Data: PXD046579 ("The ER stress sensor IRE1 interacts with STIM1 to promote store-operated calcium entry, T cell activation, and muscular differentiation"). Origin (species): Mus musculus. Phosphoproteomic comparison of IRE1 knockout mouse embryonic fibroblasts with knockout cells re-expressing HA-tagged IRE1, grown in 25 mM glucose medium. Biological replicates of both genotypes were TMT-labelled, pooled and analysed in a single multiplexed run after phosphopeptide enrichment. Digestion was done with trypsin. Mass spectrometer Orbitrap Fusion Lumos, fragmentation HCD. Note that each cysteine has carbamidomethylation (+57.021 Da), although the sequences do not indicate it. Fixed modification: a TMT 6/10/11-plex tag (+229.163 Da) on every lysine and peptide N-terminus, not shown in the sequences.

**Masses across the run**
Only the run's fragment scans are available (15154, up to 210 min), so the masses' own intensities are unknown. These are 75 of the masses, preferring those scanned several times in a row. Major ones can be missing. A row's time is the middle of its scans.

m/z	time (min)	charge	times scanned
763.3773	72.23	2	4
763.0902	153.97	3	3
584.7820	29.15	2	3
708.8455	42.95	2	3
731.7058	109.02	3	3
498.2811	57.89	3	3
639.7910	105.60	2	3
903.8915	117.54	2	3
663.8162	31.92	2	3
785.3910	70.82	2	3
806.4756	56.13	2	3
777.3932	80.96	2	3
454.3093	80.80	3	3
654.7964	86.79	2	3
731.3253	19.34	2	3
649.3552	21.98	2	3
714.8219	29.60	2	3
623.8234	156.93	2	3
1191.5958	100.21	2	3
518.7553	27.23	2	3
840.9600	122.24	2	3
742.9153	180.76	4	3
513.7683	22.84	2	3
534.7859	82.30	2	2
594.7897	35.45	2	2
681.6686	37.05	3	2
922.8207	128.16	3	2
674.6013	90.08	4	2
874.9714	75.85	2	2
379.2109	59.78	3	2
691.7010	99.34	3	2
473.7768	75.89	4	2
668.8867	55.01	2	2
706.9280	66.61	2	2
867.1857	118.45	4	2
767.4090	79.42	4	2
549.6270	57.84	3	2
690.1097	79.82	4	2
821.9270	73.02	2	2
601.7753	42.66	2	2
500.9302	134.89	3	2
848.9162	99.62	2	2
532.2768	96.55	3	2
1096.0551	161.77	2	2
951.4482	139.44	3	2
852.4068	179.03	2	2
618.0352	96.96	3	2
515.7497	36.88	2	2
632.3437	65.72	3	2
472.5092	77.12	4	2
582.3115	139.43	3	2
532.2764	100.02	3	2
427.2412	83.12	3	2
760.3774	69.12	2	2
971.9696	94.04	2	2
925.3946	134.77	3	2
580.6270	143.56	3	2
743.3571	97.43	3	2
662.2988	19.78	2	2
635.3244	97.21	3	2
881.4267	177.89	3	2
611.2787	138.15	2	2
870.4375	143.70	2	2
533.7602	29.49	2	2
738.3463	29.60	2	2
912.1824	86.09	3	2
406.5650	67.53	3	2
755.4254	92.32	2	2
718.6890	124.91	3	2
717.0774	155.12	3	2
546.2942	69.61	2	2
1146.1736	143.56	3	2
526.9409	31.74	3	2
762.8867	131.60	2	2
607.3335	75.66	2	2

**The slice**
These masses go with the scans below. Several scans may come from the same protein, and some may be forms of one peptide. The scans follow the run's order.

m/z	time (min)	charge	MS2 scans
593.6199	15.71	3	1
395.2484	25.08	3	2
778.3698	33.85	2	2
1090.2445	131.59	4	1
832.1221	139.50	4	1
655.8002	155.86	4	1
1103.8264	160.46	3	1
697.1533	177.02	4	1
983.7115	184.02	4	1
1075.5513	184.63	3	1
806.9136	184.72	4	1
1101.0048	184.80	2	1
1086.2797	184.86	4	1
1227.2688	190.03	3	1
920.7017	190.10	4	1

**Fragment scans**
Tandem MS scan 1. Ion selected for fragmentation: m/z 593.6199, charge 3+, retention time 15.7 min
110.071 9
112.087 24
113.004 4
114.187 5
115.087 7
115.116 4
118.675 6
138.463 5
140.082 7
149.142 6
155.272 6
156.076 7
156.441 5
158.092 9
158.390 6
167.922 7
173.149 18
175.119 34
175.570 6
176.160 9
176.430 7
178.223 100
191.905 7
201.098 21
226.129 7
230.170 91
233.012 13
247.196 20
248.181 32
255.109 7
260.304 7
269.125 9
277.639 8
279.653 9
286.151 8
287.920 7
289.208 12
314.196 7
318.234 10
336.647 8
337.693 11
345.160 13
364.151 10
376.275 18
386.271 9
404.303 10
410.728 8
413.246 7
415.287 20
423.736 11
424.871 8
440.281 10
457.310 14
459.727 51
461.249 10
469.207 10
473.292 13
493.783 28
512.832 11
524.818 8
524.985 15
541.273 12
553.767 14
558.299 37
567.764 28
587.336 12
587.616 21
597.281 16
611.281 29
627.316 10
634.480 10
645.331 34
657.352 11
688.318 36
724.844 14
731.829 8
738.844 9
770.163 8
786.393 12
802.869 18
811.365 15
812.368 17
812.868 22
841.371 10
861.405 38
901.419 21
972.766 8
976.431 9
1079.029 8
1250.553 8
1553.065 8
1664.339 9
Annotated peaks: 175.119 -> y1, 558.299 -> y5, 279.653 -> y5++, 645.331 -> y6, 861.405 -> y8, 976.431 -> y9, 731.829 -> y14++, 337.693 -> b5++, 459.727 -> b7++, 567.764 -> b9++, 611.281 -> b10++, 688.318 -> b12++, 738.844 -> b13++, 802.869 -> b14++, 158.092 -> y1-NH3, 286.151 -> y2-NH3, 541.273 -> y5-NH3, 627.316 -> y6-H2O, 657.352 -> b5-NH3, 786.393 -> b6-NH3, 901.419 -> b7-NH3, 289.208 -> a1, 587.616 -> precursor-H2O+++, 112.087 -> imm. R-NH3, 230.170 -> whole tag
Proposed peptide: SSGGREDSESPGTQR (99%)
Source protein: Jupiter microtubule associated homolog 1 (Jpt1, P97825)

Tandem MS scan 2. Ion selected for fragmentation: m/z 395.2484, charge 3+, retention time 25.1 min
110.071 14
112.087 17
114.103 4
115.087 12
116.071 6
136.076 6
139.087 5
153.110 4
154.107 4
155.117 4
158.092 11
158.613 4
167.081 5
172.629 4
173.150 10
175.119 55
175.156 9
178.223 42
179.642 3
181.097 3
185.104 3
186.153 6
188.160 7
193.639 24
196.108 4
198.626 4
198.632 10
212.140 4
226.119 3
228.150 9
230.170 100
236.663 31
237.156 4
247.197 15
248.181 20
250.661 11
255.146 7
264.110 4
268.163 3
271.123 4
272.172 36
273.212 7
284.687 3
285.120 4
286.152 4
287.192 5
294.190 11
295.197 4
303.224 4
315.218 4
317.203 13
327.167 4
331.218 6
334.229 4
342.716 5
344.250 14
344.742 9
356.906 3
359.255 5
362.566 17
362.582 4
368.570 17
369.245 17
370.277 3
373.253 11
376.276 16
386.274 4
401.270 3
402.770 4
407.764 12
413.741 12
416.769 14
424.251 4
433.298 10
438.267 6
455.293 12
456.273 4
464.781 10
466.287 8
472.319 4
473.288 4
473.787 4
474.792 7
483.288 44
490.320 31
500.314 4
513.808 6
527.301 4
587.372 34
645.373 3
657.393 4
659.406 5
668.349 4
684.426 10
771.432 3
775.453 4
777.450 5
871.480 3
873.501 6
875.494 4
Annotated peaks: 376.276 -> y1, 433.298 -> y2, 490.320 -> y3, 587.372 -> y4, 294.190 -> y4++, 684.426 -> y5, 342.716 -> y5++, 386.274 -> b1, 193.639 -> b1++, 500.314 -> b2, 250.661 -> b2++, 473.288 -> y3-NH3, 483.288 -> b2-NH3, 472.319 -> a2, 112.087 -> imm. R-NH3, 230.170 -> whole tag
Proposed peptide: RNPPGGK (99%)
Source protein: Jupiter microtubule associated homolog 1 (Jpt1, P97825)

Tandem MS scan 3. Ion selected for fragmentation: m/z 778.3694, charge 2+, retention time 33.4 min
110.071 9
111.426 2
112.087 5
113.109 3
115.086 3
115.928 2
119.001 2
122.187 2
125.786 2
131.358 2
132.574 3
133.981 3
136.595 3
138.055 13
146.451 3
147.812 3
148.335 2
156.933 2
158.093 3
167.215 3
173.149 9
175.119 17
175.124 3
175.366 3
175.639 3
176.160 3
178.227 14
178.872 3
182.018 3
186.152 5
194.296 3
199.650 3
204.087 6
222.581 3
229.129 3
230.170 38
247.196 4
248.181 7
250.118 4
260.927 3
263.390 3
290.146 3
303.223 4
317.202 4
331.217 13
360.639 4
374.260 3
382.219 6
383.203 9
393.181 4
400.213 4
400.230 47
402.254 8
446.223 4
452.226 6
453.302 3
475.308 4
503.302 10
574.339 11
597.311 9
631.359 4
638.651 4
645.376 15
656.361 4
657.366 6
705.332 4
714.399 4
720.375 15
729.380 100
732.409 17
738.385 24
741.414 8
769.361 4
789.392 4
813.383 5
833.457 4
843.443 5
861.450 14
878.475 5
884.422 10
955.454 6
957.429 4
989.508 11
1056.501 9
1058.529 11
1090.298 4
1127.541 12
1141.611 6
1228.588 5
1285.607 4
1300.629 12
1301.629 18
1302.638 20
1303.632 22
Annotated peaks: 175.119 -> y1, 400.230 -> y4, 331.217 -> b1, 402.254 -> b2, 503.302 -> b3, 574.339 -> b4, 645.376 -> b5, 732.409 -> b6, 861.450 -> b7, 989.508 -> b8, 158.093 -> y1-NH3, 229.129 -> y2-NH3, 382.219 -> y4-H2O, 383.203 -> y4-NH3, 597.311 -> y6-H3PO4, 813.383 -> y8-H3PO4, 884.422 -> y9-H3PO4, 955.454 -> y10-H3PO4, 1056.501 -> y11-H3PO4, 1127.541 -> y12-H3PO4, 714.399 -> b6-H2O, 843.443 -> b7-H2O, 1058.529 -> b9-H3PO4, 303.223 -> a1, 374.260 -> a2, 475.308 -> a3, 833.457 -> a7, 729.380 -> precursor-H3PO4++, 769.361 -> precursor-H2O++, 112.087 -> imm. R-NH3, 230.170 -> whole tag
Proposed peptide: TATAASEQS[+79.9663]PGAR (99%)
Source protein: NEDD4-like E3 ubiquitin-protein ligase WWP2 (Wwp2, Q9DBH0)

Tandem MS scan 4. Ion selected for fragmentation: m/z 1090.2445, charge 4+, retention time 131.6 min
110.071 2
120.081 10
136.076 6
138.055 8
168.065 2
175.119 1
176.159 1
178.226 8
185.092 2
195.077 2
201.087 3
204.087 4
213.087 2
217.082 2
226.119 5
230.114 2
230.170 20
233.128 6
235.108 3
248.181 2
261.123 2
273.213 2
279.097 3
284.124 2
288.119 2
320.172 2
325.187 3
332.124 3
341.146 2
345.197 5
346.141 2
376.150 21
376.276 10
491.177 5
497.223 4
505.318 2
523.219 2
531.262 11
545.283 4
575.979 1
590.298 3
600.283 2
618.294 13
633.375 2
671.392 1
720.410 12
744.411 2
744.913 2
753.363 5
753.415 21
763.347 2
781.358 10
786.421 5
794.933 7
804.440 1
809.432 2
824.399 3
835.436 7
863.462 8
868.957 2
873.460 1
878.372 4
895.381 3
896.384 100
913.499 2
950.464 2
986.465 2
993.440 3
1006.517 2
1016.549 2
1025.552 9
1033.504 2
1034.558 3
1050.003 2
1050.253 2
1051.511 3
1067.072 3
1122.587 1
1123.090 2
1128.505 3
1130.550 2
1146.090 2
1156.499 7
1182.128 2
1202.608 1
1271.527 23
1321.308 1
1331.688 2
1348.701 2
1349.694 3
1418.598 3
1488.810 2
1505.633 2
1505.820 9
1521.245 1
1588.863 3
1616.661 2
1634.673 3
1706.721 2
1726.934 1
Annotated peaks: 376.276 -> y1, 505.318 -> y2, 633.375 -> y3, 720.410 -> y4, 835.436 -> y5, 950.464 -> y6, 1051.511 -> y7, 1505.820 -> y9, 753.415 -> y9++, 345.197 -> b1, 531.262 -> b3, 618.294 -> b4, 781.358 -> b5, 896.384 -> b6, 993.440 -> b7, 1156.499 -> b8, 1271.527 -> b9, 1418.598 -> b10, 1505.633 -> b11, 1634.673 -> b12, 1033.504 -> y7-H2O, 744.411 -> y9-H2O++, 1588.863 -> y10-H3PO4, 794.933 -> y10-H3PO4++, 863.462 -> y11-H3PO4++, 1025.552 -> y14-H3PO4++, 600.283 -> b4-H2O, 763.347 -> b5-H2O, 878.372 -> b6-H2O, 1616.661 -> b12-H2O, 590.298 -> a4, 753.363 -> a5, 1128.505 -> a8, 185.092 -> internal-DP-CO, 201.087 -> internal-EA, 213.087 -> internal-DP, 217.082 -> internal-ES, 226.119 -> internal-PQ, 230.114 -> internal-TQ, 233.128 -> internal-PY-CO, 235.108 -> internal-FS, 261.123 -> internal-PY, 279.097 -> internal-YD, 288.119 -> internal-SEA, 325.187 -> internal-PQV, 376.150 -> internal-YDP, 491.177 -> internal-DPYD, 523.219 -> internal-PYDF, 671.392 -> internal-PKTD, 786.421 -> internal-PKTDD, 110.071 -> imm. H, 120.081 -> imm. F, 136.076 -> imm. Y, 230.170 -> whole tag, 744.913 -> y9-H2O++ isotope
Proposed peptide: DGESYDPYDFSEAETQM[+15.9949]PQVHT[+79.9663]PKTDDSQEK (99%)
Source protein: DNA replication licensing factor MCM3 (Mcm3, P25206)

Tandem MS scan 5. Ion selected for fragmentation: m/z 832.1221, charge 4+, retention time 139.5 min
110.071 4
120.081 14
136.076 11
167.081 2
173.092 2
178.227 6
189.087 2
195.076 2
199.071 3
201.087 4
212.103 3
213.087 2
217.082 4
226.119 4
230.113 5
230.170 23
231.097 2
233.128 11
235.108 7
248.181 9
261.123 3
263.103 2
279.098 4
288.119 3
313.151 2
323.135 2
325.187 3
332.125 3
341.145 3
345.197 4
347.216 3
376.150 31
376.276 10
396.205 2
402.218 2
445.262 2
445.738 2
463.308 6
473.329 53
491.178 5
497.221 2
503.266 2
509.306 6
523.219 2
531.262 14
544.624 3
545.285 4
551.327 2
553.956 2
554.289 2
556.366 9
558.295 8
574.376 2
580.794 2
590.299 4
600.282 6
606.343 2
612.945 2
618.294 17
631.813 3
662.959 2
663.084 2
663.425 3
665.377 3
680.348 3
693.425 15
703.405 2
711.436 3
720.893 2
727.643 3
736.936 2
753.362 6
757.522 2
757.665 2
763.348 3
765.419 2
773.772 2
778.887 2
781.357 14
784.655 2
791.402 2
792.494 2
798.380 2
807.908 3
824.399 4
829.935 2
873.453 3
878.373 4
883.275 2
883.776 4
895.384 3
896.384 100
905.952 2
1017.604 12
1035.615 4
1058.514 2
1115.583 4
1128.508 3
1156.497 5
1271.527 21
Relative to scan 4, this peptide measures about 1032.49 Da lighter. The peaks in common include scan 4's b1, b3, b4, b5, b6, b8, b9 and y1. Shifted by that mass: that scan's y9 to 473.329 (y2 here).
Annotated peaks: 376.276 -> y1, 473.329 -> y2, 791.402 -> y4, 396.205 -> y4++, 445.738 -> y5++, 1115.583 -> y7, 558.295 -> y7++, 631.813 -> y8++, 345.197 -> b1, 402.218 -> b2, 531.262 -> b3, 618.294 -> b4, 781.357 -> b5, 896.384 -> b6, 1156.497 -> b8, 1271.527 -> b9, 556.366 -> y3-H3PO4, 693.425 -> y4-H3PO4, 347.216 -> y4-H3PO4++, 792.494 -> y5-H3PO4, 1017.604 -> y7-H3PO4, 509.306 -> y7-H3PO4++, 600.282 -> b4-H2O, 763.348 -> b5-H2O, 878.373 -> b6-H2O, 503.266 -> a3, 590.299 -> a4, 753.362 -> a5, 1128.508 -> a8, 173.092 -> internal-EA-CO, 189.087 -> internal-ES-CO, 199.071 -> internal-ES-H2O, 201.087 -> internal-EA, 212.103 -> internal-TQ-H2O, 213.087 -> internal-DP, 217.082 -> internal-ES, 226.119 -> internal-PQ, 230.113 -> internal-TQ, 231.097 -> internal-ET, 233.128 -> internal-PY-CO, 235.108 -> internal-FS, 261.123 -> internal-PY, 263.103 -> internal-DF, 279.098 -> internal-YD, 288.119 -> internal-SEA, 325.187 -> internal-PQV, 376.150 -> internal-YDP, 491.178 -> internal-DPYD, 523.219 -> internal-PYDF, 110.071 -> imm. H, 120.081 -> imm. F, 136.076 -> imm. Y, 230.170 -> whole tag
Proposed peptide: DGESYDPYDFSEAETQM[+15.9949]PQVHT[+79.9663]PK (99%)
Source protein: DNA replication licensing factor MCM3 (Mcm3, P25206)

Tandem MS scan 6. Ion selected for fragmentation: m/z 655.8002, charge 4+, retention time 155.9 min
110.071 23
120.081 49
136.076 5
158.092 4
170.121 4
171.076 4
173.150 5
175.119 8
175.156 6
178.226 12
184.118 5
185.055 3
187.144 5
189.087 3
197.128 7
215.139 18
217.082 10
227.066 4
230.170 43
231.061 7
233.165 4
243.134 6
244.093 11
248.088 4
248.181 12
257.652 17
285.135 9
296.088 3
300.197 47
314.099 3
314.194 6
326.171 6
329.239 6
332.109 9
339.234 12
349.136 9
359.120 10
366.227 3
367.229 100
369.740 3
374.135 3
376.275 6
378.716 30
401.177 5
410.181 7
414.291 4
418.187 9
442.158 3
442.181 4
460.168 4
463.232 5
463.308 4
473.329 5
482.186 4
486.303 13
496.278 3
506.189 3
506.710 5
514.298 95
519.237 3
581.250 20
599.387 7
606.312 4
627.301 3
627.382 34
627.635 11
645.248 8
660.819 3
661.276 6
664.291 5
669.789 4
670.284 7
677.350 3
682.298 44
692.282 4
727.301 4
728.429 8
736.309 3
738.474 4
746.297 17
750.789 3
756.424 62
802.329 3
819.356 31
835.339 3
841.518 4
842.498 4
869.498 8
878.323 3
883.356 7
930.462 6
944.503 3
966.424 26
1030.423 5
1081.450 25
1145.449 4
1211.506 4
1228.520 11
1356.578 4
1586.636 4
Annotated peaks: 175.119 -> y1, 482.186 -> y3, 645.248 -> y4, 746.297 -> y5, 883.356 -> y6, 442.181 -> y6++, 1030.423 -> y7, 1145.449 -> y8, 367.229 -> b1, 184.118 -> b1++, 514.298 -> b2, 257.652 -> b2++, 627.382 -> b3, 314.194 -> b3++, 756.424 -> b4, 378.716 -> b4++, 158.092 -> y1-NH3, 418.187 -> y3-CH4SO, 581.250 -> y4-CH4SO, 682.298 -> y5-CH4SO, 819.356 -> y6-CH4SO, 410.181 -> y6-CH4SO++, 966.424 -> y7-CH4SO, 506.710 -> y7-H2O++, 1081.450 -> y8-CH4SO, 1228.520 -> y9-CH4SO, 1356.578 -> y10-CH4SO, 1586.636 -> y12-CH4SO, 339.234 -> a1, 486.303 -> a2, 599.387 -> a3, 728.429 -> a4, 187.144 -> internal-IT-CO, 189.087 -> internal-TD-CO, 197.128 -> internal-IT-H2O, 215.139 -> internal-IT, 217.082 -> internal-TD, 231.061 -> internal-DD, 243.134 -> internal-IE, 244.093 -> internal-DQ, 285.135 -> internal-FH, 314.099 -> internal-TDD-H2O, 332.109 -> internal-TDD, 359.120 -> internal-DDQ, 460.168 -> internal-TDDQ, 506.189 -> internal-DDQF, 110.071 -> imm. H, 120.081 -> imm. F, 136.076 -> imm. Y, 230.170 -> whole tag
Proposed peptide: HFIEITDDQFDFHTYCM[+15.9949]R (90%); alternatively HFLEITDDQFDFHTYCM[+15.9949]R (5%)
Source protein: N-alpha-acetyltransferase 15, NatA auxiliary subunit (Naa15, Q80UM3) (or a close relative)

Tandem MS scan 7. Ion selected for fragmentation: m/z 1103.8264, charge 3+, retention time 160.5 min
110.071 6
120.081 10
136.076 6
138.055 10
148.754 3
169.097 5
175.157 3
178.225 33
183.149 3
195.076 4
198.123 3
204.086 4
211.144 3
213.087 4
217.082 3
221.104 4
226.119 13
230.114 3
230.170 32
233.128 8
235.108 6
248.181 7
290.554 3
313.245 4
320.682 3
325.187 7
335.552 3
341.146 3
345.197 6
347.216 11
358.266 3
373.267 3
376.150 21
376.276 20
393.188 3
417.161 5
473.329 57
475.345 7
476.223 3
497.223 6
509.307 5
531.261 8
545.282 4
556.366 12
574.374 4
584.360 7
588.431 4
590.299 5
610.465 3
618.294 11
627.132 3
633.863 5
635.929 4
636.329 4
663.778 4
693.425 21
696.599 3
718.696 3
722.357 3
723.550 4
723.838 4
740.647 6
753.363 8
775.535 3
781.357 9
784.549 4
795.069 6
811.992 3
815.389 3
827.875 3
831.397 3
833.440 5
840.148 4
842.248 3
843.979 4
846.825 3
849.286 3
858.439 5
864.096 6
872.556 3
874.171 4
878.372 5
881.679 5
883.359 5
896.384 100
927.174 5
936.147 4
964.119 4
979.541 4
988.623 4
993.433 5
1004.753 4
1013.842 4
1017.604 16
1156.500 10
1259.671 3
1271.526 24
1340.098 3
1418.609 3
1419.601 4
Relative to scan 5, this peptide measures about 16.00 Da lighter. Recurring here: that scan's b3, b4, b5, b6, b8, b9, y1 and y2.
Annotated peaks: 376.276 -> y1, 473.329 -> y2, 345.197 -> b1, 531.261 -> b3, 618.294 -> b4, 781.357 -> b5, 896.384 -> b6, 993.433 -> b7, 1156.500 -> b8, 1271.526 -> b9, 358.266 -> y1-H2O, 556.366 -> y3-H3PO4, 636.329 -> y3-H2O, 693.425 -> y4-H3PO4, 347.216 -> y4-H3PO4++, 1017.604 -> y7-H3PO4, 509.307 -> y7-H3PO4++, 878.372 -> b6-H2O, 590.299 -> a4, 753.363 -> a5, 198.123 -> internal-PQ-CO, 213.087 -> internal-DP, 217.082 -> internal-ES, 226.119 -> internal-PQ, 230.114 -> internal-TQ, 235.108 -> internal-FS, 325.187 -> internal-PQV, 376.150 -> internal-YDP, 417.161 -> internal-SEAE, 110.071 -> imm. H, 120.081 -> imm. F, 136.076 -> imm. Y, 230.170 -> whole tag
Proposed peptide: DGESYDPYDFSEAETQMPQVHT[+79.9663]PK (99%)
Source protein: DNA replication licensing factor MCM3 (Mcm3, P25206)

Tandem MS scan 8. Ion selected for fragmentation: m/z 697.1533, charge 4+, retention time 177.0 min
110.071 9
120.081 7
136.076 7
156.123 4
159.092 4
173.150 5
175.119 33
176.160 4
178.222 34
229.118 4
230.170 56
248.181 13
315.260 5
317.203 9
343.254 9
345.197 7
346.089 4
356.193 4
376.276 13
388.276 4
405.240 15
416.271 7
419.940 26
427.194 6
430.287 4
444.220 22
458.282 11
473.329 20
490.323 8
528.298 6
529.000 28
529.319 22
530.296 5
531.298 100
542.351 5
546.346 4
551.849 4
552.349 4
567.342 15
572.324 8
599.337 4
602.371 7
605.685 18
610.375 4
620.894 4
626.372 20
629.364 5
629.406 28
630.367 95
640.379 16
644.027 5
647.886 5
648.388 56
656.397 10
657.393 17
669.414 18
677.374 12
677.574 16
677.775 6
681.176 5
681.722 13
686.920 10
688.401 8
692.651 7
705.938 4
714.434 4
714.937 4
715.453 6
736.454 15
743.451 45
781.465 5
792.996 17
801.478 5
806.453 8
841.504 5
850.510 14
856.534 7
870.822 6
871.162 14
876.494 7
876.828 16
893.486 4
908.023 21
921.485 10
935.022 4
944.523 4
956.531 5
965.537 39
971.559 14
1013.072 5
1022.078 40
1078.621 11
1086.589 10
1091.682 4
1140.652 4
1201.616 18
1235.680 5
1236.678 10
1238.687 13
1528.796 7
Annotated peaks: 175.119 -> y1, 444.220 -> y4, 801.478 -> y5, 629.406 -> y7++, 419.940 -> y7+++, 686.920 -> y8++, 458.282 -> y8+++, 736.454 -> y9++, 792.996 -> y10++, 529.000 -> y10+++, 850.510 -> y11++, 567.342 -> y11+++, 908.023 -> y12++, 605.685 -> y12+++, 965.537 -> y13++, 644.027 -> y13+++, 1022.078 -> y14++, 681.722 -> y14+++, 1078.621 -> y15++, 317.203 -> b1, 416.271 -> b2, 531.298 -> b3, 630.367 -> b4, 743.451 -> b5, 856.534 -> b6, 971.559 -> b7, 1086.589 -> b8, 1201.616 -> b9, 1528.796 -> b12, 781.465 -> b15+++, 871.162 -> b18+++, 427.194 -> y4-NH3, 620.894 -> y7-NH3++, 841.504 -> y11-H2O++, 956.531 -> y13-H2O++, 1013.072 -> y14-H2O++, 935.022 -> b13-NH3++, 388.276 -> a2, 602.371 -> a4, 715.453 -> a5, 692.651 -> precursor-H2O++++, 229.118 -> internal-LD, 346.089 -> internal-DDD, 230.170 -> whole tag
Proposed peptide: SVDVILDDDLVDKVKPGDR (99%)
Source protein: DNA replication licensing factor MCM3 (Mcm3, P25206)

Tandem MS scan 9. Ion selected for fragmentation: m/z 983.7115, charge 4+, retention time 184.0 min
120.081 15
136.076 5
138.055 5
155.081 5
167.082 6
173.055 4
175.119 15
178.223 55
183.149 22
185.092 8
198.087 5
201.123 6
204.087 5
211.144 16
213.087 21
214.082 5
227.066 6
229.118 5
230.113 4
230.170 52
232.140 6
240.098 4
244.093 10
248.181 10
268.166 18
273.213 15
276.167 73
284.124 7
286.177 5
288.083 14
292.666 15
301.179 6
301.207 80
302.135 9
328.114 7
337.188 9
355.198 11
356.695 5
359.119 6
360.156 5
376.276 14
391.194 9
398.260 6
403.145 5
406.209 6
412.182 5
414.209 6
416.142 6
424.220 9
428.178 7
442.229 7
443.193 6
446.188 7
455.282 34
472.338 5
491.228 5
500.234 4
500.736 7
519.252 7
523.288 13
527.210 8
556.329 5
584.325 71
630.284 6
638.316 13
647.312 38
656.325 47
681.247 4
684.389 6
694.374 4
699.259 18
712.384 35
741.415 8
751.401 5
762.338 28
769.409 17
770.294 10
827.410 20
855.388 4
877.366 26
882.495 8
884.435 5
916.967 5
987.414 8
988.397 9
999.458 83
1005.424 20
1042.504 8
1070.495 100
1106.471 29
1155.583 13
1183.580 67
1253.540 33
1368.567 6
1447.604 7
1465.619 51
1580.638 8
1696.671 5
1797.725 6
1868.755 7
Annotated peaks: 175.119 -> y1, 276.167 -> y2, 391.194 -> y3, 519.252 -> y4, 647.312 -> y5, 762.338 -> y6, 877.366 -> y7, 1005.424 -> y8, 1106.471 -> y9, 1253.540 -> y10, 1368.567 -> y11, 1465.619 -> y12, 1580.638 -> y13, 301.207 -> b1, 398.260 -> b2, 455.282 -> b3, 584.325 -> b4, 712.384 -> b5, 827.410 -> b6, 884.435 -> b7, 999.458 -> b8, 1070.495 -> b9, 1183.580 -> b10, 630.284 -> y5-NH3, 987.414 -> y8-H2O, 988.397 -> y8-NH3, 1447.604 -> y12-H2O, 694.374 -> b5-H2O, 273.213 -> a1, 556.329 -> a4, 684.389 -> a5, 1042.504 -> a9, 1155.583 -> a10, 155.081 -> internal-PG, 173.055 -> internal-DG, 183.149 -> internal-LP-CO, 185.092 -> internal-DP-CO, 201.123 -> internal-DI-CO, 211.144 -> internal-LP, 213.087 -> internal-DP, 229.118 -> internal-DI, 230.113 -> internal-TQ, 244.093 -> internal-QD, 268.166 -> internal-PLG, 284.124 -> internal-PGE, 286.177 -> internal-LAT, 288.083 -> internal-DGD, 302.135 -> internal-SVD, 328.114 -> internal-DDP, 355.198 -> internal-PLGS, 359.119 -> internal-QDD, 360.156 -> internal-PDF, 403.145 -> internal-ATDD, 412.182 -> internal-PGEQ, 416.142 -> internal-QDGD, 442.229 -> internal-PLGSS, 527.210 -> internal-PGEQD, 120.081 -> imm. F, 230.170 -> whole tag
Proposed peptide: APGEQDGDALPLGSSVDILATDDPDFTQDDQQDTR (99%)
Source protein: DNA replication licensing factor MCM3 (Mcm3, P25206)

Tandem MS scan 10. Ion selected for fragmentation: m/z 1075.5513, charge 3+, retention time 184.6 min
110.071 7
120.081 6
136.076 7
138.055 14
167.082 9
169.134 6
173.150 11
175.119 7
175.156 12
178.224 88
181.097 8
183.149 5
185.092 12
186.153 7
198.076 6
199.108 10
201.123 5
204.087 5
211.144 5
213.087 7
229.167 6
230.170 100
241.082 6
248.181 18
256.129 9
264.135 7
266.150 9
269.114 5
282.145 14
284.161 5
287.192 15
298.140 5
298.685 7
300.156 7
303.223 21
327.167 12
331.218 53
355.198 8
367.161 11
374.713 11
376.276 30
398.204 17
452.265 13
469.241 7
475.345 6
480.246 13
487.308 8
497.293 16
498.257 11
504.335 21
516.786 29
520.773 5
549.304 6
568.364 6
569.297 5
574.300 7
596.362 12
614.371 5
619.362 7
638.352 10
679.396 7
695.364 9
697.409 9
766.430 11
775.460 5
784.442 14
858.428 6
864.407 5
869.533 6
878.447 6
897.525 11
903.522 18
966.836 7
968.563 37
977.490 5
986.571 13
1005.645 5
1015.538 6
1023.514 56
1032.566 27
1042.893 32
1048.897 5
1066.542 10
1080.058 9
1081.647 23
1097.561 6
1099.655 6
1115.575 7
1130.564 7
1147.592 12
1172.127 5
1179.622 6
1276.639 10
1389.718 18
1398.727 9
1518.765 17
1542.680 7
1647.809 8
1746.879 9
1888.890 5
Annotated peaks: 376.276 -> y1, 504.335 -> y2, 619.362 -> y3, 775.460 -> y4, 903.522 -> y6, 452.265 -> y6++, 1032.566 -> y7, 516.786 -> y7++, 1147.592 -> y8, 574.300 -> y8++, 1276.639 -> y9, 1389.718 -> y10, 695.364 -> y10++, 1518.765 -> y11, 1647.809 -> y12, 1746.879 -> y13, 1023.514 -> y16++, 1080.058 -> y17++, 1115.575 -> y18++, 1172.127 -> y19++, 331.218 -> b1, 1066.542 -> b8, 1179.622 -> b9, 487.308 -> y2-NH3, 1015.538 -> y7-NH3, 1130.564 -> y8-NH3, 1398.727 -> y24-H3PO4++, 497.293 -> b3-H3PO4, 596.362 -> b4-H3PO4, 697.409 -> b5-H3PO4, 784.442 -> b6-H3PO4, 864.407 -> b6-H2O, 897.525 -> b7-H3PO4, 977.490 -> b7-H2O, 968.563 -> b8-H3PO4, 1081.647 -> b9-H3PO4, 303.223 -> a1, 1042.893 -> precursor-H3PO4+++, 181.097 -> internal-PT-H2O, 183.149 -> internal-LP-CO, 199.108 -> internal-PT, 201.123 -> internal-VT, 211.144 -> internal-LP, 282.145 -> internal-PTT-H2O, 300.156 -> internal-PTT, 230.170 -> whole tag
Proposed peptide: TPS[+79.9663]VTSLALPTTVEELEDEGARDQK (55%); alternatively TPSVT[+79.9663]SLALPTTVEELEDEGARDQK (35%); alternatively TPSVTS[+79.9663]LALPTTVEELEDEGARDQK (5%)
Source protein: U3 small nucleolar RNA-associated protein 14 homolog A (Utp14a, Q640M1)

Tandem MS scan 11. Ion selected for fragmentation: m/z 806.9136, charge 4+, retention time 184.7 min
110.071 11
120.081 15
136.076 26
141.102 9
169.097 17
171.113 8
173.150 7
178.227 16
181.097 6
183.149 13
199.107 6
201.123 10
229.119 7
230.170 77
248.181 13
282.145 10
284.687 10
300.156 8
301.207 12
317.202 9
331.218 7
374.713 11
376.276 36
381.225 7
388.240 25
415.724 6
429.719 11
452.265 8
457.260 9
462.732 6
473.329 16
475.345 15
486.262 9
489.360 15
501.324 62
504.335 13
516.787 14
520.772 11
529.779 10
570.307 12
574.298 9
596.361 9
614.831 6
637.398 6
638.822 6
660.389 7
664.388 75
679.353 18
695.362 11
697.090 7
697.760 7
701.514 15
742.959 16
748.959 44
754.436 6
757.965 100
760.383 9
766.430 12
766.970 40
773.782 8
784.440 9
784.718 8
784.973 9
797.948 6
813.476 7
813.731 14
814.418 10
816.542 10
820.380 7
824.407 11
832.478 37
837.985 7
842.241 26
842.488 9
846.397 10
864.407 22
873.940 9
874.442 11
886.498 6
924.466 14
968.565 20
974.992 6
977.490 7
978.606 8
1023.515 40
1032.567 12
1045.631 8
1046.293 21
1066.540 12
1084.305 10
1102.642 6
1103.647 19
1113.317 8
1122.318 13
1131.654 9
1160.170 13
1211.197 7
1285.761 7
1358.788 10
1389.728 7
Annotated peaks: 376.276 -> y1, 504.335 -> y2, 388.240 -> y4++, 452.265 -> y6++, 1032.567 -> y7, 516.787 -> y7++, 574.298 -> y8++, 638.822 -> y9++, 1389.728 -> y10, 695.362 -> y10++, 824.407 -> y12++, 873.940 -> y13++, 924.466 -> y14++, 974.992 -> y15++, 1023.515 -> y16++, 331.218 -> b1, 1066.540 -> b8, 886.498 -> y6-NH3, 596.361 -> b4-H3PO4, 784.440 -> b6-H3PO4, 864.407 -> b6-H2O, 977.490 -> b7-H2O, 968.565 -> b8-H3PO4, 282.145 -> internal-PTT-H2O, 300.156 -> internal-PTT, 230.170 -> whole tag, 874.442 -> y13++ isotope
Proposed peptide: TPS[+79.9663]VTSLALPTTVEELEDEGARDQK (75%); alternatively TPSVT[+79.9663]SLALPTTVEELEDEGARDQK (15%); alternatively T[+79.9663]PSVTSLALPTTVEELEDEGARDQK (5%)
Source protein: U3 small nucleolar RNA-associated protein 14 homolog A (Utp14a, Q640M1)

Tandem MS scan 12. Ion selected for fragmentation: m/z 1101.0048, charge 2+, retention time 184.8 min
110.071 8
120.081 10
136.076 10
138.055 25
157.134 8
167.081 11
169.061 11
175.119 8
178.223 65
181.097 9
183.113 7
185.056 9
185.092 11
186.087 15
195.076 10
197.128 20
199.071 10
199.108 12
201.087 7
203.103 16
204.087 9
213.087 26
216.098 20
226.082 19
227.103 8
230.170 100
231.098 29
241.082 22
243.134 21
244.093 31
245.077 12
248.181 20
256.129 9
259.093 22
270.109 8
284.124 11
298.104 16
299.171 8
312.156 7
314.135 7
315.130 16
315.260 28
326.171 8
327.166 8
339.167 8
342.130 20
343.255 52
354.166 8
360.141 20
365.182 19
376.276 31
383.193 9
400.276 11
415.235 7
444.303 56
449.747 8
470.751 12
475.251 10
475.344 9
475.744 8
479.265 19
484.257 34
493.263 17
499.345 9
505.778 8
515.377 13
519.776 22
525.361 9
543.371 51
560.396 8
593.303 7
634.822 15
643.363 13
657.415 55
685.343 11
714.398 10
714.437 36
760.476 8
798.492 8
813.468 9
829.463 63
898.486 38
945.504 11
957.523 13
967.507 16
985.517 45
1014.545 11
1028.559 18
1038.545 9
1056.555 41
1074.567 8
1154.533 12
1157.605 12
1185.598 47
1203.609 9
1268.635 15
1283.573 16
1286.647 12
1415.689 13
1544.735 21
Annotated peaks: 343.255 -> b1, 444.303 -> b2, 543.371 -> b3, 657.415 -> b4, 714.437 -> b5, 829.463 -> b6, 1154.533 -> b9, 1283.573 -> b10, 243.134 -> y2-H2O, 525.361 -> b3-H2O, 898.486 -> b7-H3PO4, 985.517 -> b8-H3PO4, 1056.555 -> b9-H3PO4, 1185.598 -> b10-H3PO4, 1286.647 -> b11-H3PO4, 1415.689 -> b12-H3PO4, 1544.735 -> b13-H3PO4, 315.260 -> a1, 515.377 -> a3, 299.171 -> internal-LAN, 315.130 -> internal-ANE, 342.130 -> internal-ETE-H2O, 360.141 -> internal-ETE, 230.170 -> whole tag
Proposed peptide: ITVNGDS[+79.9663]SAETEELANEI (95%); alternatively ITVNGDSS[+79.9663]AETEELANEI (5%)
Source protein: N-alpha-acetyltransferase 15, NatA auxiliary subunit (Naa15, Q80UM3)

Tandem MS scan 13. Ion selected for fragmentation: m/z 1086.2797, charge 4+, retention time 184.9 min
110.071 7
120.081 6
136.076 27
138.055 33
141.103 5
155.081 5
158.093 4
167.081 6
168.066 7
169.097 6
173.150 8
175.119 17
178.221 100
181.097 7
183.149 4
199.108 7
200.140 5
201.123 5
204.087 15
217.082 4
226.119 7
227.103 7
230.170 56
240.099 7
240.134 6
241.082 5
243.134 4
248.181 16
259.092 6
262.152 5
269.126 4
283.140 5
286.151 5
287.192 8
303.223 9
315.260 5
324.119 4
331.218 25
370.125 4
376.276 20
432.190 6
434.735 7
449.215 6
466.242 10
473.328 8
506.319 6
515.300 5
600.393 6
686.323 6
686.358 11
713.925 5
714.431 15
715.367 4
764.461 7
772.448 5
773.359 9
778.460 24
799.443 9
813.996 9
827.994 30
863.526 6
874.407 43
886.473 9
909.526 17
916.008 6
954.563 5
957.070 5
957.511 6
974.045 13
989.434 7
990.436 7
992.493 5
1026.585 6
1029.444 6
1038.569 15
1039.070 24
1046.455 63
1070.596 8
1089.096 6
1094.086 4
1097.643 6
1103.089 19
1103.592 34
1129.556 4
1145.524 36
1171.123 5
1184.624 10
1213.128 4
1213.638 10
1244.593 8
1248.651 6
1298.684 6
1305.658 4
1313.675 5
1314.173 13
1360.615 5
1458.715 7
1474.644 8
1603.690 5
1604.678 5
Annotated peaks: 175.119 -> y1, 466.242 -> y3, 686.323 -> y5, 773.359 -> y6, 874.407 -> y7, 989.434 -> y8, 1046.455 -> y9, 1145.524 -> y10, 1244.593 -> y11, 1474.644 -> y13, 1603.690 -> y14, 331.218 -> b1, 686.358 -> b4, 799.443 -> b5, 886.473 -> b6, 957.511 -> b7, 1070.596 -> b8, 714.431 -> b9++, 778.460 -> b10++, 827.994 -> b11++, 909.526 -> b12++, 974.045 -> b13++, 1038.569 -> b14++, 1103.089 -> b15++, 1184.624 -> b16++, 1213.128 -> b17++, 1313.675 -> b19++, 158.093 -> y1-NH3, 286.151 -> y2-NH3, 449.215 -> y3-NH3, 1094.086 -> b15-H2O++, 303.223 -> a1, 199.108 -> internal-PE-CO, 201.123 -> internal-LS, 217.082 -> internal-DT, 227.103 -> internal-PE, 241.082 -> internal-EE-H2O, 243.134 -> internal-EL, 259.092 -> internal-EE, 136.076 -> imm. Y, 230.170 -> whole tag, 990.436 -> y8 isotope, 1039.070 -> b14++ isotope, 1103.592 -> b15++ isotope, 1213.638 -> b17++ isotope, 1314.173 -> b19++ isotope
Proposed peptide: TPEELSAIKQVYEEEYGSNLEDDVVGDTSGYYQR (99%)
Source protein: Annexin A5 (Anxa5, P48036)

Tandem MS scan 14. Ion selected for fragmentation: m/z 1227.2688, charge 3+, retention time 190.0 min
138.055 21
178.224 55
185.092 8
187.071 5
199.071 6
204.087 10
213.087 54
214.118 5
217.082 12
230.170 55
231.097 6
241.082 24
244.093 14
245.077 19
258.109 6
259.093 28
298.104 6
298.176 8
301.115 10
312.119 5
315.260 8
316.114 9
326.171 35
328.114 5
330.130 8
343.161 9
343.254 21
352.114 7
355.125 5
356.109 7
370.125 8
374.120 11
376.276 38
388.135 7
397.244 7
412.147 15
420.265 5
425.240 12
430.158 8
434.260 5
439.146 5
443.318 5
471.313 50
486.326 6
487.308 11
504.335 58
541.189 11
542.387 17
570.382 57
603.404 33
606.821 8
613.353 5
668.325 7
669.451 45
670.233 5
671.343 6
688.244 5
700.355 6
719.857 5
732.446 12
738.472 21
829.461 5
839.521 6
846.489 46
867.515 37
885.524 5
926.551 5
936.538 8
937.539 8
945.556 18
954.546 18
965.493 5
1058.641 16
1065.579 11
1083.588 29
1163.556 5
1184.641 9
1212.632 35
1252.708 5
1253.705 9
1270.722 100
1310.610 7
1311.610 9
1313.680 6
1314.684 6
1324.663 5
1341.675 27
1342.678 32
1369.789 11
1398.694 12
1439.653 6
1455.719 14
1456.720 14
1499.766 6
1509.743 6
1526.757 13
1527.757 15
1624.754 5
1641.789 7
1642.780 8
Annotated peaks: 376.276 -> y1, 504.335 -> y2, 603.404 -> y3, 732.446 -> y4, 846.489 -> y5, 945.556 -> y6, 1058.641 -> y7, 1270.722 -> y9, 1369.789 -> y10, 343.254 -> b1, 471.313 -> b2, 570.382 -> b3, 669.451 -> b4, 965.493 -> b6, 1310.610 -> b9, 1439.653 -> b10, 486.326 -> y2-H2O, 487.308 -> y2-NH3, 829.461 -> y5-NH3, 1252.708 -> y9-H2O, 1253.705 -> y9-NH3, 738.472 -> b5-H3PO4, 867.515 -> b6-H3PO4, 954.546 -> b7-H3PO4, 1083.588 -> b8-H3PO4, 1163.556 -> b8-H2O, 1212.632 -> b9-H3PO4, 1341.675 -> b10-H3PO4, 1398.694 -> b11-H3PO4, 1455.719 -> b12-H3PO4, 1526.757 -> b13-H3PO4, 1641.789 -> b14-H3PO4, 315.260 -> a1, 443.318 -> a2, 542.387 -> a3, 185.092 -> internal-PD-CO, 187.071 -> internal-EG, 199.071 -> internal-ES-H2O, 213.087 -> internal-PD, 214.118 -> internal-VN, 217.082 -> internal-ES, 231.097 -> internal-EE-CO, 241.082 -> internal-EE-H2O, 244.093 -> internal-NE, 245.077 -> internal-DE, 259.093 -> internal-EE, 298.104 -> internal-EEG-H2O, 301.115 -> internal-GGAD, 312.119 -> internal-EEA-H2O, 316.114 -> internal-EEG, 326.171 -> internal-PDI, 330.130 -> internal-EEA, 343.161 -> internal-VNE, 356.109 -> internal-DEE-H2O, 370.125 -> internal-EEE-H2O, 374.120 -> internal-DEE, 388.135 -> internal-EEE, 425.240 -> internal-LVPD, 668.325 -> internal-PDIVNE, 230.170 -> whole tag, 1311.610 -> b9 isotope, 1342.678 -> b10-H3PO4 isotope, 1456.720 -> b12-H3PO4 isotope, 1527.757 -> b13-H3PO4 isotope, 1642.780 -> b14-H3PO4 isotope
Proposed peptide: LQVVS[+79.9663]ESEEEGGADEEEALVPDIVNEVQK (90%); alternatively LQVVSES[+79.9663]EEEGGADEEEALVPDIVNEVQK (10%)
Source protein: U3 small nucleolar RNA-associated protein 14 homolog A (Utp14a, Q640M1)

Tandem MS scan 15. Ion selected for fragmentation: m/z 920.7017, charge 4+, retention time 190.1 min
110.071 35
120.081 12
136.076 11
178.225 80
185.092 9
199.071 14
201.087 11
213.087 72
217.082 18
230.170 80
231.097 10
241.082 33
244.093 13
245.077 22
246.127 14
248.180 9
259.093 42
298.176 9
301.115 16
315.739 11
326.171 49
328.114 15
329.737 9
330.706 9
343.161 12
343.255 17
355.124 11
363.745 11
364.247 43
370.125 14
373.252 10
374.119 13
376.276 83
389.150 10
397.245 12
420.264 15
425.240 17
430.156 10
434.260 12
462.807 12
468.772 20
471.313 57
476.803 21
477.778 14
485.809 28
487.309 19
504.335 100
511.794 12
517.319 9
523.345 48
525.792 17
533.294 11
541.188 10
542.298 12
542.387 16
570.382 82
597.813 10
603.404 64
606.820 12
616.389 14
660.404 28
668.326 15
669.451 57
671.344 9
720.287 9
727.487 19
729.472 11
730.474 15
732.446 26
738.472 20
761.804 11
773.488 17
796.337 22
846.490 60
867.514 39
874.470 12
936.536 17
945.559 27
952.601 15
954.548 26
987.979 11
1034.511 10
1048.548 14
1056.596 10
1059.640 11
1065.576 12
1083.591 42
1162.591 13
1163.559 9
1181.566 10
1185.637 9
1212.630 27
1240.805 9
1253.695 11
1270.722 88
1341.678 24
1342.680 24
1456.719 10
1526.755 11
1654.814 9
Same neutral mass as scan 14, at another charge and at about the same time. The peaks in common include scan 14's b4, y1, y2, y3, y4, y5, y6 and y9.
Annotated peaks: 376.276 -> y1, 504.335 -> y2, 603.404 -> y3, 732.446 -> y4, 846.490 -> y5, 945.559 -> y6, 1270.722 -> y9, 343.255 -> b1, 471.313 -> b2, 570.382 -> b3, 669.451 -> b4, 1181.566 -> b8, 487.309 -> y2-NH3, 1253.695 -> y9-NH3, 738.472 -> b5-H3PO4, 867.514 -> b6-H3PO4, 954.548 -> b7-H3PO4, 1034.511 -> b7-H2O, 1083.591 -> b8-H3PO4, 1163.559 -> b8-H2O, 1212.630 -> b9-H3PO4, 1341.678 -> b10-H3PO4, 1526.755 -> b13-H3PO4, 542.387 -> a3, 185.092 -> internal-PD-CO, 199.071 -> internal-ES-H2O, 201.087 -> internal-EA, 213.087 -> internal-PD, 217.082 -> internal-ES, 231.097 -> internal-EE-CO, 241.082 -> internal-EE-H2O, 244.093 -> internal-NE, 245.077 -> internal-DE, 259.093 -> internal-EE, 301.115 -> internal-GGAD, 326.171 -> internal-PDI, 343.161 -> internal-VNE, 374.119 -> internal-DEE, 425.240 -> internal-LVPD, 668.326 -> internal-PDIVNE, 230.170 -> whole tag, 1342.680 -> b10-H3PO4 isotope
Proposed peptide: LQVVS[+79.9663]ESEEEGGADEEEALVPDIVNEVQK (99%)
Source protein: U3 small nucleolar RNA-associated protein 14 homolog A (Utp14a, Q640M1)

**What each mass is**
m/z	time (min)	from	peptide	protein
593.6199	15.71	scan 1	SSGGREDSESPGTQR	Jpt1
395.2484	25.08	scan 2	RNPPGGK	Jpt1
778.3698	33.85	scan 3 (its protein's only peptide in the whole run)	TATAASEQS[+79.9663]PGAR	Wwp2 (rests on one peptide)
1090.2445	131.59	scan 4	DGESYDPYDFSEAETQM[+15.9949]PQVHT[+79.9663]PKTDDSQEK	Mcm3
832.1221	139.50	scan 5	DGESYDPYDFSEAETQM[+15.9949]PQVHT[+79.9663]PK	Mcm3
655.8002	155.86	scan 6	HFIEITDDQFDFHTYCM[+15.9949]R	Naa15 (or a close relative)
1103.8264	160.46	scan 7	DGESYDPYDFSEAETQMPQVHT[+79.9663]PK	Mcm3
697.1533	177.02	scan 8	SVDVILDDDLVDKVKPGDR	Mcm3
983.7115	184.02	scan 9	APGEQDGDALPLGSSVDILATDDPDFTQDDQQDTR	Mcm3
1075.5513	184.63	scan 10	TPS[+79.9663]VTSLALPTTVEELEDEGARDQK (site uncertain)	Utp14a
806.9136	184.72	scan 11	TPS[+79.9663]VTSLALPTTVEELEDEGARDQK (site uncertain)	Utp14a
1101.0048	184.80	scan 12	ITVNGDS[+79.9663]SAETEELANEI (site uncertain)	Naa15
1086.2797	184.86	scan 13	TPEELSAIKQVYEEEYGSNLEDDVVGDTSGYYQR	Anxa5
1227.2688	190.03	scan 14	LQVVS[+79.9663]ESEEEGGADEEEALVPDIVNEVQK (site uncertain)	Utp14a
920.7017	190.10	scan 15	LQVVS[+79.9663]ESEEEGGADEEEALVPDIVNEVQK	Utp14a

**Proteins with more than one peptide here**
- Scans 1 and 2: 2 peptides of Jupiter microtubule associated homolog 1 (Jpt1, P97825). These scans cover residues 70-84 and 142-148 of its 154 residues.
- Scans 4, 5, 7, 8 and 9: 4 peptides of DNA replication licensing factor MCM3 (Mcm3, P25206). These scans cover residues 216-234, 509-543 and 698-728 of its 812 residues.
- Scans 6 and 12: 2 peptides of N-alpha-acetyltransferase 15, NatA auxiliary subunit (Naa15, Q80UM3). These scans cover residues 514-531 and 848-865 of its 865 residues. 1 of the peptides could also come from a close relative.
- Scans 10, 11, 14 and 15: 2 peptides of U3 small nucleolar RNA-associated protein 14 homolog A (Utp14a, Q640M1). These scans cover residues 337-365 and 565-589 of its 767 residues.